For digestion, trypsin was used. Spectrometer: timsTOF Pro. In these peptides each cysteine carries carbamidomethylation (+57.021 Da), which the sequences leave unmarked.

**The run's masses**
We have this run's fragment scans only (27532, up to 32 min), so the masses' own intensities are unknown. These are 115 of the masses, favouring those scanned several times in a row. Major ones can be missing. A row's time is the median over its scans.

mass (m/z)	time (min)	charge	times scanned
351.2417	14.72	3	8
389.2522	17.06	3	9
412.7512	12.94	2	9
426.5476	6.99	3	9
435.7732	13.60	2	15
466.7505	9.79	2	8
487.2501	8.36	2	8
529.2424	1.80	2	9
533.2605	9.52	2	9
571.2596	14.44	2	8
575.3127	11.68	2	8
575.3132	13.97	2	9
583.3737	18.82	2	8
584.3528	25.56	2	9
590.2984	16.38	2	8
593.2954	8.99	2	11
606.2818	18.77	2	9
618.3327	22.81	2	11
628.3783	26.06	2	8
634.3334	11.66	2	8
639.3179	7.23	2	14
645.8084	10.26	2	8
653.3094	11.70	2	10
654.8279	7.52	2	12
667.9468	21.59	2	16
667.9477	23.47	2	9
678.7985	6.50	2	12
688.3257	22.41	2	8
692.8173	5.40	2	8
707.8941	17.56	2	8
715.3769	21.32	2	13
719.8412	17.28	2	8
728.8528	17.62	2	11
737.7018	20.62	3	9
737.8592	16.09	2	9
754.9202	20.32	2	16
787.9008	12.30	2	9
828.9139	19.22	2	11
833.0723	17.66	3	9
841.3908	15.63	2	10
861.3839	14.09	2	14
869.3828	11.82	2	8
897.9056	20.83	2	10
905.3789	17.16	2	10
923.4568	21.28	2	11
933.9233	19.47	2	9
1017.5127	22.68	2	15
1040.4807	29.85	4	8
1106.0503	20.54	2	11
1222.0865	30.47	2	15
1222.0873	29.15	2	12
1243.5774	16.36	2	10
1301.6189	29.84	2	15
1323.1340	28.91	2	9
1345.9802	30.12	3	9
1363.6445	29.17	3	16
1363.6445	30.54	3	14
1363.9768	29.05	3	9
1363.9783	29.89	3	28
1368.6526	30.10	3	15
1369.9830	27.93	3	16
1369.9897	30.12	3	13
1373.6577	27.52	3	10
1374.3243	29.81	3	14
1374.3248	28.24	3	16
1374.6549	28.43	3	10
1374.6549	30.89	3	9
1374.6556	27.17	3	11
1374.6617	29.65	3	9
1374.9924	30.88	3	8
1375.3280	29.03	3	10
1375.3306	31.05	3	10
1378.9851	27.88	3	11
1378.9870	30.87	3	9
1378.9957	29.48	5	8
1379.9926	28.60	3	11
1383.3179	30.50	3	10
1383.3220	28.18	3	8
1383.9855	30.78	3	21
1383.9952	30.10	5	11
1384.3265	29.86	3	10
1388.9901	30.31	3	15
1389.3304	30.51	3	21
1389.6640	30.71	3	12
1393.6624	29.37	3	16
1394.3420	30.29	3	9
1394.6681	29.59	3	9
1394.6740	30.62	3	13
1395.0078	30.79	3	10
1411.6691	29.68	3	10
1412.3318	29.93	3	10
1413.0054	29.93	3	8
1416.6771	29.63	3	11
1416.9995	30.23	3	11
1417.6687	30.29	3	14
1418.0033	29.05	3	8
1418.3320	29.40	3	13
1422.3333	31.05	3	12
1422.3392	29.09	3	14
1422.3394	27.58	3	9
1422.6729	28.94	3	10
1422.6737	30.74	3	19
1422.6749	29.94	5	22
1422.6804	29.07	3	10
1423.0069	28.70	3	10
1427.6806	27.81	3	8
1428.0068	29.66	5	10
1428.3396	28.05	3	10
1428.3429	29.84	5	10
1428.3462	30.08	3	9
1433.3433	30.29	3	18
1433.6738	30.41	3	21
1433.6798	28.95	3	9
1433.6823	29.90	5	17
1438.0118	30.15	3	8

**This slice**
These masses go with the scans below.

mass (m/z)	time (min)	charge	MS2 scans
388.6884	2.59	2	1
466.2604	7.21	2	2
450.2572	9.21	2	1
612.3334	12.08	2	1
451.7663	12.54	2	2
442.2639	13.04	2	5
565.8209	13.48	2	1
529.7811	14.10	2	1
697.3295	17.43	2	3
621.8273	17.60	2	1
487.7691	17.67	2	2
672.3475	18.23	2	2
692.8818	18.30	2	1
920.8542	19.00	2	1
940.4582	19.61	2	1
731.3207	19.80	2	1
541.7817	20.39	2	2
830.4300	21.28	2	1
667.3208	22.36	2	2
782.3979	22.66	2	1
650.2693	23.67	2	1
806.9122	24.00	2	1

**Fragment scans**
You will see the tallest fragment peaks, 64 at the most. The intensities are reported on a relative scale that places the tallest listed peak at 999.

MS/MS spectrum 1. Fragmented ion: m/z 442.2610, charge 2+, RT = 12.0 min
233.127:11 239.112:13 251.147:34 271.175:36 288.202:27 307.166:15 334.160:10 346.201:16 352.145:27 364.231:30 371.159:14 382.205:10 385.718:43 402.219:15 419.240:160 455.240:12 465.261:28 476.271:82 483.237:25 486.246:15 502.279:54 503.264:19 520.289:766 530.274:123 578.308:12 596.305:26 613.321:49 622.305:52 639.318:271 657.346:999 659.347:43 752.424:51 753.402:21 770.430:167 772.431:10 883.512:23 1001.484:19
Putative IDs:
1) LLHTMLR, 0.99
Peak assignments: 239.11 (int HT), 251.15 (int LH), 271.18 (y2-NH3), 288.20 (y2), 346.20 (b6-H2O 2+), 364.23 (b3), 385.72 (y6 2+), 402.22 (y3-NH3), 419.24 (y3), 483.24 (int LHTM), 502.28 (y4-H2O), 503.26 (y4-NH3), 520.29 (y4), 578.31 (b5-H2O), 657.35 (y5), 752.42 (y6-H2O), 753.40 (y6-NH3), 770.43 (y6), 883.51 (precursor)

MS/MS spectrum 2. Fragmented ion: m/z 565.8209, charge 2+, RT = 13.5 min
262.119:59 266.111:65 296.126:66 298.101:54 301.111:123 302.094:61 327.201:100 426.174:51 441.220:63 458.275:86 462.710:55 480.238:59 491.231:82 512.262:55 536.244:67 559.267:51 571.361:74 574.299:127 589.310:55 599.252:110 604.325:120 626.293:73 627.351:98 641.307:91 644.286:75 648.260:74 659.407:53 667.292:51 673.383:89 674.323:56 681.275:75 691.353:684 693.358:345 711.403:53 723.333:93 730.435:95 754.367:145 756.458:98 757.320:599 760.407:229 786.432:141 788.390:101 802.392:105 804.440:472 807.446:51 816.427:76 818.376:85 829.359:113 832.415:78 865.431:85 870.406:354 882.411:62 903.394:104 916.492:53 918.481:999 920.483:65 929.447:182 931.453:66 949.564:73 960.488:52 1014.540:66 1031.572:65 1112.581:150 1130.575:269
Putative IDs:
1) VLNISEQTVK, 0.99
Peak assignments: 327.20 (b3), 604.33 (y5), 674.32 (y6-NH3), 691.35 (y6), 786.43 (y7-H2O), 804.44 (y7), 918.48 (y8), 1014.54 (y9-NH3), 1031.57 (y9)

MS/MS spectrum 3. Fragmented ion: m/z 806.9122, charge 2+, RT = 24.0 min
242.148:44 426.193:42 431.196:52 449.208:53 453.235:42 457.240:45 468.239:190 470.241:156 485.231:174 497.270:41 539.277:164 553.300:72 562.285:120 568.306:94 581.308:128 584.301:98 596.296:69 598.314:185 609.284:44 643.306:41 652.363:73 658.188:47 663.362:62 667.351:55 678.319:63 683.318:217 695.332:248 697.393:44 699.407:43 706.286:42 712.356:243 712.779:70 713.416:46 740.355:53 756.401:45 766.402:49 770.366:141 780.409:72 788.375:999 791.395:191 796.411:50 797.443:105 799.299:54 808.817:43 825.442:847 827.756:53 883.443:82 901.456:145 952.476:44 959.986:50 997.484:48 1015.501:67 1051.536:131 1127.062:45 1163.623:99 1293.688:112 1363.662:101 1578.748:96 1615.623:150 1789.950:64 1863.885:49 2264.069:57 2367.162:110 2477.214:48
Putative IDs:
1) AGLNEINLPELQAGSS, 0.90
Peak assignments: 242.15 (b3), 457.24 (a5), 468.24 (int PELQ), 485.23 (b5), 539.28 (int PELQA), 562.29 (y6), 596.30 (int PELQAG), 598.31 (b6), 695.33 (b7-NH3), 712.36 (b7), 770.37 (y8-H2O), 788.38 (y8), 797.44 (a8), 825.44 (b8), 883.44 (y9-H2O), 901.46 (y9), 997.48 (y10-H2O), 1015.50 (y10), 1051.54 (b10)

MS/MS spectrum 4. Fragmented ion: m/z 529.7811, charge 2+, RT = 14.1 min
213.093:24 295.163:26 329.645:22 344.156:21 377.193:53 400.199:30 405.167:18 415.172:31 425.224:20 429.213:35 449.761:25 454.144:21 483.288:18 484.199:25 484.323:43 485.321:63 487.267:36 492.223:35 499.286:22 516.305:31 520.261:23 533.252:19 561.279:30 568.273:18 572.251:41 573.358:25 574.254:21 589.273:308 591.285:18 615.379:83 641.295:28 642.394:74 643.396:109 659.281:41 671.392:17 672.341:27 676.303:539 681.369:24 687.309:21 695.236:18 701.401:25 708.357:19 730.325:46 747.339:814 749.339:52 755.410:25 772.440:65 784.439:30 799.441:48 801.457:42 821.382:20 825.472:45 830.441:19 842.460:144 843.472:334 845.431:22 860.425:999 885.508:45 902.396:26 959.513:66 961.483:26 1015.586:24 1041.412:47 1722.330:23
Putative IDs:
1) VVIASPDAMR, 0.99
Peak assignments: 329.65 (y6-H2O 2+), 377.19 (y3), 492.22 (y4), 572.25 (y5-NH3), 589.27 (y5), 659.28 (y6-NH3), 676.30 (y6), 730.33 (y7-NH3), 747.34 (y7), 860.43 (y8)

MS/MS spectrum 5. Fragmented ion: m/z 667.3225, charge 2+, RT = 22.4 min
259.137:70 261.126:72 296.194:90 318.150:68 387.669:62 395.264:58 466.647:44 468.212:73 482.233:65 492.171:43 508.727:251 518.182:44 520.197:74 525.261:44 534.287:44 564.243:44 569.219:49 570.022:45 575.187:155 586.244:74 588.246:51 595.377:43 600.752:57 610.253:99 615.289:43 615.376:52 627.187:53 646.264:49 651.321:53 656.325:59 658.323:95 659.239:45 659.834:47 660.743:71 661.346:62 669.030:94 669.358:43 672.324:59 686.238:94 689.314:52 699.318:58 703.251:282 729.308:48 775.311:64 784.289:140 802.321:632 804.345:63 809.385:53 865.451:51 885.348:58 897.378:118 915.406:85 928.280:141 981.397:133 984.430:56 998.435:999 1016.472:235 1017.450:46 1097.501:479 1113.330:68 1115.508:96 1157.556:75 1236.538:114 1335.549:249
Putative IDs:
1) TDDQDQVITVLS, 0.99
Peak assignments: 575.19 (b5), 658.32 (precursor-H2O 2+), 686.24 (b6-NH3), 703.25 (b6), 802.32 (b7), 897.38 (b8-H2O), 915.41 (b8), 998.44 (b9-H2O), 1016.47 (b9), 1097.50 (b10-H2O), 1115.51 (b10)

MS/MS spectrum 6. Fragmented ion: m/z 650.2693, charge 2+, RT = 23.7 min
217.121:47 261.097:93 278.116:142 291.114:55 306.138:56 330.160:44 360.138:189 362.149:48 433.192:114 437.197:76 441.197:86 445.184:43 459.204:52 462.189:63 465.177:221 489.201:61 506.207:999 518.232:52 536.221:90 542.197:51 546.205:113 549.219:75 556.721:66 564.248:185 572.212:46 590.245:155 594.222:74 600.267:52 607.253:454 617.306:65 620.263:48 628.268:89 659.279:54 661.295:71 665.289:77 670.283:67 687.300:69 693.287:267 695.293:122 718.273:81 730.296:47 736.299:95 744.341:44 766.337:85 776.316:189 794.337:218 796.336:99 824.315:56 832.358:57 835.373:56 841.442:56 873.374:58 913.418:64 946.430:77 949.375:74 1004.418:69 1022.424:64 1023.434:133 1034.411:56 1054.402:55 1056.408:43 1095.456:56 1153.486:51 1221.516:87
Putative IDs:
1) GFMEVETPMMQ, 0.99
Peak assignments: 278.12 (y2), 360.14 (int PMM), 459.20 (int EVET), 465.18 (b4), 489.20 (int MEVE), 506.21 (y4), 564.25 (b5), 607.25 (y5), 693.29 (b6), 736.30 (y6), 766.34 (a7), 776.32 (b7-H2O), 794.34 (b7), 835.37 (y7), 873.37 (b8-H2O), 1004.42 (b9-H2O), 1022.42 (b9), 1095.46 (y9), 1153.49 (b10)

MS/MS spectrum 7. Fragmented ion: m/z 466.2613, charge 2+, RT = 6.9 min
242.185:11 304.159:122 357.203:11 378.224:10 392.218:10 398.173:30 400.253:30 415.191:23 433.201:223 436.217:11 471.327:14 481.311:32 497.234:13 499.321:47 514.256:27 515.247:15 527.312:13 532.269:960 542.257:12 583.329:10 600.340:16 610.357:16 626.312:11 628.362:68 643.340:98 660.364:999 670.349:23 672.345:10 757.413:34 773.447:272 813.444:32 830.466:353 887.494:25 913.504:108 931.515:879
Putative IDs:
1) TGLKVEER, 0.99
Peak assignments: 242.19 (int LK), 304.16 (y2), 378.22 (y6-H2O 2+), 400.25 (b4), 415.19 (y3-H2O), 433.20 (y3), 471.33 (a5), 481.31 (b5-H2O), 499.32 (b5), 514.26 (y4-H2O), 515.25 (y4-NH3), 532.27 (y4), 610.36 (b6-H2O), 628.36 (b6), 643.34 (y5-NH3), 660.36 (y5), 773.45 (y6), 813.44 (y7-NH3), 830.47 (y7), 931.52 (precursor)

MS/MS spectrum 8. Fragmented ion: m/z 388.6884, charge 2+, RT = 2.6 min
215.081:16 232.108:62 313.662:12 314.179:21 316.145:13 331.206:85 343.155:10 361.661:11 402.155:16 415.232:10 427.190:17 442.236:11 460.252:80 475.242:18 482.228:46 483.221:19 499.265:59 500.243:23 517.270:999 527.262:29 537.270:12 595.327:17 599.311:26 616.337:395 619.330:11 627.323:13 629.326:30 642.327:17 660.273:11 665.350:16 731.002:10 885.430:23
Putative IDs:
1) CVGEGVR, 0.99
Peak assignments: 232.11 (a2), 314.18 (y3-NH3), 331.21 (y3), 442.24 (y4-H2O), 460.25 (y4), 499.27 (y5-H2O), 500.24 (y5-NH3), 517.27 (y5), 599.31 (y6-NH3), 616.34 (y6)

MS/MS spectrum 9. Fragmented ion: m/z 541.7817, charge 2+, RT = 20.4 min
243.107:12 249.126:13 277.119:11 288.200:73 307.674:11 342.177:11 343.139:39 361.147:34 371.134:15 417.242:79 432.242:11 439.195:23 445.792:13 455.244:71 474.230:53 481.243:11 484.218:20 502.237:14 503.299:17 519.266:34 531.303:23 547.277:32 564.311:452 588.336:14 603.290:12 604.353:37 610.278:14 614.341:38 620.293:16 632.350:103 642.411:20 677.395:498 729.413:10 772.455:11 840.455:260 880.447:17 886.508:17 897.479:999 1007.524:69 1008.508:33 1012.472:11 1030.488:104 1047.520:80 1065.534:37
Putative IDs:
1) GQGYLFELR, 0.99
Peak assignments: 243.11 (b3), 277.12 (int FE), 288.20 (y2), 417.24 (y3), 481.24 (int GYLF), 547.28 (y4-NH3), 564.31 (y4), 677.40 (y5), 840.46 (y6), 880.45 (y7-NH3), 897.48 (y7), 1007.52 (y8-H2O), 1008.51 (y8-NH3)

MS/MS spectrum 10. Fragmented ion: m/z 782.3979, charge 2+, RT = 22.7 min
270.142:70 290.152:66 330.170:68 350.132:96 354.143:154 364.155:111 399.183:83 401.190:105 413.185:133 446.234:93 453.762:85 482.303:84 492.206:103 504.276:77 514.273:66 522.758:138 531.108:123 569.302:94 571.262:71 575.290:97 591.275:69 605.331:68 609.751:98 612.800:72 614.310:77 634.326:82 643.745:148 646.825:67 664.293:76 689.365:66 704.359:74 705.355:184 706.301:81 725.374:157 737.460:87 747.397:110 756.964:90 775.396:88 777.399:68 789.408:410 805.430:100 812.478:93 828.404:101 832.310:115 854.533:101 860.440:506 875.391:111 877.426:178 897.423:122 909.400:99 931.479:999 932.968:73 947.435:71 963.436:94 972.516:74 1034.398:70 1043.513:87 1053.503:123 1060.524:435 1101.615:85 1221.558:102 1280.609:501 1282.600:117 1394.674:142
Putative IDs:
1) GLLGYEAATLEDVGR, 0.90
Peak assignments: 350.13 (int GYE), 446.23 (y4), 504.28 (b5), 704.36 (b7), 747.40 (a8), 775.40 (b8), 789.41 (y7), 860.44 (y8), 931.48 (y9), 1060.52 (y10), 1280.61 (y12)

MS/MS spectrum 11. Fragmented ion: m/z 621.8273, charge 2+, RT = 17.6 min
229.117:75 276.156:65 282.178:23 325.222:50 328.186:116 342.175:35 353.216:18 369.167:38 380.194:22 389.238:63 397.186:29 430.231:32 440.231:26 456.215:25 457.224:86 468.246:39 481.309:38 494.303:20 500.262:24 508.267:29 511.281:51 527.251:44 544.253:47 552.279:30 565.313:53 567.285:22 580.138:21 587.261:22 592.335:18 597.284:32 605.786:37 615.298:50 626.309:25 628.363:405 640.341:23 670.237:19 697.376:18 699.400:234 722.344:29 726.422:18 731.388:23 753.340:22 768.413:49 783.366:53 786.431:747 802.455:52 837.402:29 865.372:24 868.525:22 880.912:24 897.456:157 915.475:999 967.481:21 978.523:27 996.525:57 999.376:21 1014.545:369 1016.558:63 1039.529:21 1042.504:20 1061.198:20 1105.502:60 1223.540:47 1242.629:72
Putative IDs:
1) DLVESAPAALKE, 0.99
Peak assignments: 229.12 (b2), 276.16 (y2), 328.19 (b3), 353.22 (int PAAL), 389.24 (y3), 457.22 (b4), 481.31 (int PAALK), 544.25 (b5), 597.28 (b6-H2O), 615.30 (b6), 628.36 (y6), 699.40 (y7), 768.41 (y8-H2O), 786.43 (y8), 897.46 (y9-H2O), 915.48 (y9), 996.53 (y10-H2O), 1014.55 (y10)

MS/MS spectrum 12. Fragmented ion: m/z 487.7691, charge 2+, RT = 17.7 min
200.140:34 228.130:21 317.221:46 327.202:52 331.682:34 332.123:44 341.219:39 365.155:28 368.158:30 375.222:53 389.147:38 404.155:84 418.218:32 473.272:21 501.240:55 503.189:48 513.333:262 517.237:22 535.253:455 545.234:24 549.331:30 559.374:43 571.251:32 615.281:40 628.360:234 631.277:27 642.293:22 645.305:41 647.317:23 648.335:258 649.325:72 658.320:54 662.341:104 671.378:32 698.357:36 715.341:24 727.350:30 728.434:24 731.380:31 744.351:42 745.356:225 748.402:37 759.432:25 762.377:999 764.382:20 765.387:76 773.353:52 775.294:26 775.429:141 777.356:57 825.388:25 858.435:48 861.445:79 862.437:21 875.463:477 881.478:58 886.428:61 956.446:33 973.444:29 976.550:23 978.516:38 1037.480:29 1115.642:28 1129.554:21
Putative IDs:
1) VLNLCDKL, 0.99
Peak assignments: 327.20 (b3), 341.22 (int LNL), 375.22 (y3), 389.15 (int LCD), 404.16 (int CDK), 503.19 (int NLCD), 517.24 (y4-H2O), 535.25 (y4), 648.34 (y5), 715.34 (b6), 745.36 (y6-NH3), 762.38 (y6), 858.44 (y7-NH3), 875.46 (y7)

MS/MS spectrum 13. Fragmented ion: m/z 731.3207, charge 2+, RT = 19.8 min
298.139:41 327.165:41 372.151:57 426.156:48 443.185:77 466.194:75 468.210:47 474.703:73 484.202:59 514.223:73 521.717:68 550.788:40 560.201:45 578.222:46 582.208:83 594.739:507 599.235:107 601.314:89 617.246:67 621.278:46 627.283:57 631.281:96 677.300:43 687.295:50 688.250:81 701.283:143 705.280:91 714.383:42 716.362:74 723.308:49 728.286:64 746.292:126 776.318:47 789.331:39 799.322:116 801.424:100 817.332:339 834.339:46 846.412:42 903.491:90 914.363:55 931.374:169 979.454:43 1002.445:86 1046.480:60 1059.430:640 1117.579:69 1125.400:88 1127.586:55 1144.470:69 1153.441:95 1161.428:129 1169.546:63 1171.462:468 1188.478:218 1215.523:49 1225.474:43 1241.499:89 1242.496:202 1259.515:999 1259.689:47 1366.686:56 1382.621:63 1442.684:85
Putative IDs:
1) EGPAEDFANQEAIA, 0.99
Peak assignments: 298.14 (int PAE), 372.15 (int NQE), 443.19 (int ANQE), 466.19 (b5-H2O), 484.20 (b5), 599.24 (b6), 716.36 (y7), 728.29 (b7-H2O), 746.29 (b7), 799.32 (b8-H2O), 817.33 (b8), 931.37 (b9), 1059.43 (b10), 1171.46 (b11-NH3), 1188.48 (b11), 1241.50 (b12-H2O), 1242.50 (b12-NH3), 1259.52 (b12)

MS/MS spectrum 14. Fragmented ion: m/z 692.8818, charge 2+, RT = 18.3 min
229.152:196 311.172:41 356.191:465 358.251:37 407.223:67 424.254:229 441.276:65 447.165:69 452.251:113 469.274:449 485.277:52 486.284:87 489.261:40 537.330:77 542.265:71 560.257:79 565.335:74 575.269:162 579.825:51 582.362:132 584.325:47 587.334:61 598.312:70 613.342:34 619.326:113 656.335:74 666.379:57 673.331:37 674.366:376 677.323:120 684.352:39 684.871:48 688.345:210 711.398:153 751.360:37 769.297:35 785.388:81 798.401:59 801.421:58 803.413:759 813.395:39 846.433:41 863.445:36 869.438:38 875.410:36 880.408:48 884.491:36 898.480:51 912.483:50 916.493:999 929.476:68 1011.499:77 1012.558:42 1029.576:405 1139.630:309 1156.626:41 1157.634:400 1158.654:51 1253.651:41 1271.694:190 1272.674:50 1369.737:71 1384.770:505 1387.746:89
Putative IDs:
1) INQLLESTEKPL, 0.99
Peak assignments: 229.15 (y2), 356.19 (b3), 441.28 (a4), 452.25 (b4-NH3), 469.27 (b4), 486.28 (y4), 565.34 (b5-NH3), 582.36 (b5), 587.33 (y5), 674.37 (y6), 711.40 (b6), 785.39 (y7-H2O), 803.41 (y7), 898.48 (y8-H2O), 916.49 (y8), 1011.50 (b9-NH3), 1012.56 (y9-NH3), 1029.58 (y9), 1139.63 (y10-H2O), 1156.63 (b10), 1157.63 (y10), 1253.65 (b11), 1271.69 (y11)

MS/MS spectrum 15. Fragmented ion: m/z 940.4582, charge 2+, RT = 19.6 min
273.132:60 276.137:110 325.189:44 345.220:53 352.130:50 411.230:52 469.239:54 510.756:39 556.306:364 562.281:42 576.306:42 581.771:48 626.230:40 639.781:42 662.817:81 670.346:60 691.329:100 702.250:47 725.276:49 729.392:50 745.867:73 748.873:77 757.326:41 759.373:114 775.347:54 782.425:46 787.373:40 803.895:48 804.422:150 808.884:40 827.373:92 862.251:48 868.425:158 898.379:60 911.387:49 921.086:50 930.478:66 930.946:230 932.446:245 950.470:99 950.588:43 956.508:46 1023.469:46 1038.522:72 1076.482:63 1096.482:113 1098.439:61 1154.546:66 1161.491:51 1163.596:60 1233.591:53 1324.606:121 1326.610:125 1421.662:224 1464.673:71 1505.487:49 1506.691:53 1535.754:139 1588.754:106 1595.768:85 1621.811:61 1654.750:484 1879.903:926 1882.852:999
Putative IDs:
1) LLPEHDVAYDGNPLAQQ, 0.85
Peak assignments: 510.76 (b9-H2O 2+), 556.31 (y5), 662.82 (b12 2+), 670.35 (y6), 759.37 (b14-NH3 2+), 804.42 (b7), 827.37 (y15 2+), 1038.52 (b9), 1076.48 (y10), 1324.61 (b12), 1421.66 (b13), 1588.75 (b15-NH3), 1879.90 (precursor)

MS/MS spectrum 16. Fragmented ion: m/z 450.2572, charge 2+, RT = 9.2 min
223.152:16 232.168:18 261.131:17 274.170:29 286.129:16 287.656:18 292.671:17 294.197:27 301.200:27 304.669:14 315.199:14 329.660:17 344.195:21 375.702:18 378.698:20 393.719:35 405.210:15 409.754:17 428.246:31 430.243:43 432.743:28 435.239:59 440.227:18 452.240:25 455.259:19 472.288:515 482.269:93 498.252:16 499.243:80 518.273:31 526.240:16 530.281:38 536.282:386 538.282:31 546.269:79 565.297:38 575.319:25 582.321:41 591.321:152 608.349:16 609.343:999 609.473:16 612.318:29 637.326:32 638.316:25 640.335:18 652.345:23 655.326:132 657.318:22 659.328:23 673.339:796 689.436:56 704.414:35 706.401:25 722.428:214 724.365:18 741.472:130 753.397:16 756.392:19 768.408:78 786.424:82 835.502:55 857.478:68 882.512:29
Relative to scan 1, this peptide measures about 15.99 Da heavier. Shifted by that mass, divided by the ion's charge: scan 1's y3 to 435.24, y4 to 536.28, y5 to 673.34, y6 to 786.42, y6 2+ to 393.72.
Putative IDs:
1) LLHTM(+15.99)LR, 0.98
Peak assignments: 393.72 (y6 2+), 435.24 (y3), 472.29 (y4-CH4SO), 518.27 (y4-H2O), 536.28 (y4), 609.34 (y5-CH4SO), 612.32 (b5), 655.33 (y5-H2O), 673.34 (y5), 722.43 (y6-CH4SO), 768.41 (y6-H2O), 786.42 (y6)

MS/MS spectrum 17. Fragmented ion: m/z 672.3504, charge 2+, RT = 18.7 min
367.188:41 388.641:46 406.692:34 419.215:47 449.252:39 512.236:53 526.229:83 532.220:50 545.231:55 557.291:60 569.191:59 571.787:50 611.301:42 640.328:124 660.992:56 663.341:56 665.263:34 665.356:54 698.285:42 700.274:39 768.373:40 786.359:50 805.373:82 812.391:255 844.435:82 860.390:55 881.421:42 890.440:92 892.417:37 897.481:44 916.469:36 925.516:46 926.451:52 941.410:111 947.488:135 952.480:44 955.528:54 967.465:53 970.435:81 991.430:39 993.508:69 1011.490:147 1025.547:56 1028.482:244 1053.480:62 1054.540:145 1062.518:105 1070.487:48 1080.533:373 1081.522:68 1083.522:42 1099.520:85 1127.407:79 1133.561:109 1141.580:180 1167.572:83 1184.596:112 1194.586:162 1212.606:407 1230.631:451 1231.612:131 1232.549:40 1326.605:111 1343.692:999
Putative IDs:
1) LPADDKTAIESAL, 0.99
Peak assignments: 419.22 (y4), 512.24 (b5), 640.33 (b6), 663.34 (precursor-H2O 2+), 925.52 (b9), 947.49 (y9), 1054.54 (b10), 1062.52 (y10), 1133.56 (y11), 1141.58 (b11), 1194.59 (b12-H2O), 1212.61 (b12), 1230.63 (y12)

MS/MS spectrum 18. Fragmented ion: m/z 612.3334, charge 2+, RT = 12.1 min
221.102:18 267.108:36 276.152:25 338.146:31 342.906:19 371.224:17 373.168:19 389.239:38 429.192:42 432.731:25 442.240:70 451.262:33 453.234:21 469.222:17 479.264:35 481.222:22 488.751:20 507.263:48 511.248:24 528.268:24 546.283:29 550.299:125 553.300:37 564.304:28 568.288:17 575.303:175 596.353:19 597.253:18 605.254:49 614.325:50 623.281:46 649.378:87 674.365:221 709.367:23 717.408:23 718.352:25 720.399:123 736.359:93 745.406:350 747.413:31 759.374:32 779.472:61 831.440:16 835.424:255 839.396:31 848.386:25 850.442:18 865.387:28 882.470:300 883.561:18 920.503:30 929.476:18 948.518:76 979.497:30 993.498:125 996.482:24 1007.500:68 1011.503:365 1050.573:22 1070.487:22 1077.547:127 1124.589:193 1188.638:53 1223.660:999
Putative IDs:
1) VIEHAVADLEK, 0.99
Peak assignments: 267.11 (int EH), 276.15 (y2), 338.15 (int EHA), 371.22 (y3-H2O), 389.24 (y3), 432.73 (y8-H2O 2+), 451.26 (a4), 479.26 (b4), 550.30 (b5), 575.30 (y5), 649.38 (b6), 674.37 (y6), 720.40 (b7), 745.41 (y7), 835.42 (b8), 882.47 (y8), 948.52 (b9), 993.50 (y9-H2O), 1011.50 (y9), 1077.55 (b10), 1124.59 (y10), 1223.66 (precursor)

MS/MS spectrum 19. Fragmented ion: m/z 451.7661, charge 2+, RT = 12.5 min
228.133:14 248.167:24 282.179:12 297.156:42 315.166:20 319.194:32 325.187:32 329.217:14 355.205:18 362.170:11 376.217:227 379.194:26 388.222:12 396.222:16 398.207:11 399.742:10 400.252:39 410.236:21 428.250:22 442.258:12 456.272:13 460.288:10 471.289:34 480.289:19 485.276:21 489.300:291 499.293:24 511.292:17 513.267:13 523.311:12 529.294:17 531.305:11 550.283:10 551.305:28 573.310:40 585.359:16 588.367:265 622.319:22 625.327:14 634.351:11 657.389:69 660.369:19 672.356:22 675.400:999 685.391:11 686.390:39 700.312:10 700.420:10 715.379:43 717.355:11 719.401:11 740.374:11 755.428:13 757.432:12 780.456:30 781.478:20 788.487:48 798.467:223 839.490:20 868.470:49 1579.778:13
Putative IDs:
1) NLSVIGATK, 0.99
Peak assignments: 228.13 (b2), 297.16 (b3-H2O), 315.17 (b3), 319.19 (y3), 376.22 (y4), 396.22 (b4-H2O), 471.29 (y5-H2O), 489.30 (y5), 588.37 (y6), 657.39 (y7-H2O), 675.40 (y7), 788.49 (y8)

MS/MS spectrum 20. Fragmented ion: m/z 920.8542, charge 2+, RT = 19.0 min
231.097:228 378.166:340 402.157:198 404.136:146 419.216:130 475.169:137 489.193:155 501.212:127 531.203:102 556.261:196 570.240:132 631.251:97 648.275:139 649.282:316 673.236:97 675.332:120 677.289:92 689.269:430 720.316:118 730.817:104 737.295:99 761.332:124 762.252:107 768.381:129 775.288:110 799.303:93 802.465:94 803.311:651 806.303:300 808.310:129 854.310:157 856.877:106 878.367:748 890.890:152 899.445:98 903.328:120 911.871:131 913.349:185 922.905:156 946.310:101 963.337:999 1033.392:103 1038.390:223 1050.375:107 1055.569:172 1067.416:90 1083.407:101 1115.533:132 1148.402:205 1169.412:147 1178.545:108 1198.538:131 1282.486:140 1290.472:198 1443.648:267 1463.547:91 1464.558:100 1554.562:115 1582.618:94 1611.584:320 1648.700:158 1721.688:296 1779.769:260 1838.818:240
Putative IDs:
1) SAQDSAENCPSGMQFPD, 0.99
Peak assignments: 231.10 (y2), 378.17 (y3), 402.16 (b4), 489.19 (b5), 501.21 (int PSGMQ), 648.28 (int PSGMQF), 689.27 (b7), 803.31 (b8), 878.37 (y8), 911.87 (precursor-H2O 2+), 946.31 (b9-NH3), 963.34 (b9), 1038.39 (y9), 1463.55 (b14), 1464.56 (b14 iso1), 1554.56 (y14)

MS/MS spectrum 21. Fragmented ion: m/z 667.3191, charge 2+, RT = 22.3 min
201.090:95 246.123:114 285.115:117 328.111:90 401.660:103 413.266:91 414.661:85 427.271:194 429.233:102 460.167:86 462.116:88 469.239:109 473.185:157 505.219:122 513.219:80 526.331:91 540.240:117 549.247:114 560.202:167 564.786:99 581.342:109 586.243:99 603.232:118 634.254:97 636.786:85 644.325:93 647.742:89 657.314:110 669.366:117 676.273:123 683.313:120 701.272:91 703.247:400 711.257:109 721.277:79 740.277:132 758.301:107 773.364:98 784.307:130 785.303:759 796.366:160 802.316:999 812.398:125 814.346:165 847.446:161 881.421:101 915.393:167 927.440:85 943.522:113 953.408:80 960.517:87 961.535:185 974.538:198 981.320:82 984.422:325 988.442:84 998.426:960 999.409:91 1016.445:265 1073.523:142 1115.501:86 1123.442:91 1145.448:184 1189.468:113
Same precursor as scan 5 and at about the same time. Shared peaks include that scan's b6, b7, b8 and b10.
Putative IDs:
1) TDDQDQVITVLS, 0.98
Peak assignments: 460.17 (b4), 703.25 (b6), 784.31 (b7-H2O), 785.30 (b7-NH3), 802.32 (b7), 915.39 (b8), 998.43 (b9-H2O), 999.41 (b9-NH3), 1016.45 (b9), 1115.50 (b10)

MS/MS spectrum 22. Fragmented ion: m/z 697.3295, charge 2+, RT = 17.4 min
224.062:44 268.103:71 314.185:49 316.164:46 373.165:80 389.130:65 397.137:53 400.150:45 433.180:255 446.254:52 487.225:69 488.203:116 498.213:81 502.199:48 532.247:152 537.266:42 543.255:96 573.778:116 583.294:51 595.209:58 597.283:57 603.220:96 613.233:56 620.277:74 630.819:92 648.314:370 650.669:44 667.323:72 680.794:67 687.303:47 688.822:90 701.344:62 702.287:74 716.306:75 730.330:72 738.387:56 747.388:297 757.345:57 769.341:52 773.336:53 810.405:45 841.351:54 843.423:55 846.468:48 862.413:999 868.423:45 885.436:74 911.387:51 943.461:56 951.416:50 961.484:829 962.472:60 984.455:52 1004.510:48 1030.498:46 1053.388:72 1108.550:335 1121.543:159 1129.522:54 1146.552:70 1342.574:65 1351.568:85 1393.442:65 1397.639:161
Putative IDs:
1) NGNFVDVSDADLK, 0.99
Peak assignments: 268.10 (b3-H2O), 389.13 (int SDAD), 433.18 (b4), 446.25 (y4), 532.25 (b5), 648.31 (y6), 688.82 (precursor-NH3 2+), 747.39 (y7), 862.41 (y8), 943.46 (y9-H2O), 961.48 (y9), 1108.55 (y10)

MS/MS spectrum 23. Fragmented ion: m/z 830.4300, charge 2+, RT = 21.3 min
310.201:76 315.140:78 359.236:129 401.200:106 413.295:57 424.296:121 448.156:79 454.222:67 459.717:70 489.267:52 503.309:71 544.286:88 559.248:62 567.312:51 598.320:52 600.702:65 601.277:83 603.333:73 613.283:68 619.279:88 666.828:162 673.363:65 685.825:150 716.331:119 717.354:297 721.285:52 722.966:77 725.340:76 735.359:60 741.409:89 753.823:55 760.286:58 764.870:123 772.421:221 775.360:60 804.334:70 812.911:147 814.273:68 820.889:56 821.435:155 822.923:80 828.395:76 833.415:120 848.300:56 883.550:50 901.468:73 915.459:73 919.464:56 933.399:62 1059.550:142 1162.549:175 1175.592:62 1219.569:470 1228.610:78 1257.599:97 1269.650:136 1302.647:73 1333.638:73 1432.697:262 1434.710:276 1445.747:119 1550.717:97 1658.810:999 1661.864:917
Putative IDs:
1) LITLGENM(+15.99)GLENLAR, 0.99
Peak assignments: 359.24 (y3), 401.20 (int TLGE), 601.28 (y11-H2O 2+), 666.83 (y12 2+), 717.35 (y13 2+), 741.41 (b7), 772.42 (y7), 821.44 (precursor-H2O 2+), 919.46 (y8), 1162.55 (y10), 1219.57 (y11)

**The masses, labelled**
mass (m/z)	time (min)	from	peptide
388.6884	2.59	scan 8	CVGEGVR
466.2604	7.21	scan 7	TGLKVEER
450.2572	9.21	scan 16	LLHTM(+15.99)LR
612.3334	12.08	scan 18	VIEHAVADLEK
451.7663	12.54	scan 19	NLSVIGATK
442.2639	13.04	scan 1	LLHTMLR
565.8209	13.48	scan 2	VLNISEQTVK
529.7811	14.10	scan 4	VVIASPDAMR
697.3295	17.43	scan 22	NGNFVDVSDADLK
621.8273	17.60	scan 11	DLVESAPAALKE
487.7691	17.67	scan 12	VLNLCDKL
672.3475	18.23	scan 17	LPADDKTAIESAL
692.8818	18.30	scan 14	INQLLESTEKPL
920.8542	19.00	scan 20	SAQDSAENCPSGMQFPD
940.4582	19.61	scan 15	LLPEHDVAYDGNPLAQQ
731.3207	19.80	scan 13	EGPAEDFANQEAIA
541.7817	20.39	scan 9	GQGYLFELR
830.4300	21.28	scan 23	LITLGENM(+15.99)GLENLAR
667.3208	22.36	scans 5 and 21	TDDQDQVITVLS
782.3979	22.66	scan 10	GLLGYEAATLEDVGR
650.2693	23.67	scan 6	GFMEVETPMMQ
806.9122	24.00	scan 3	AGLNEINLPELQAGSS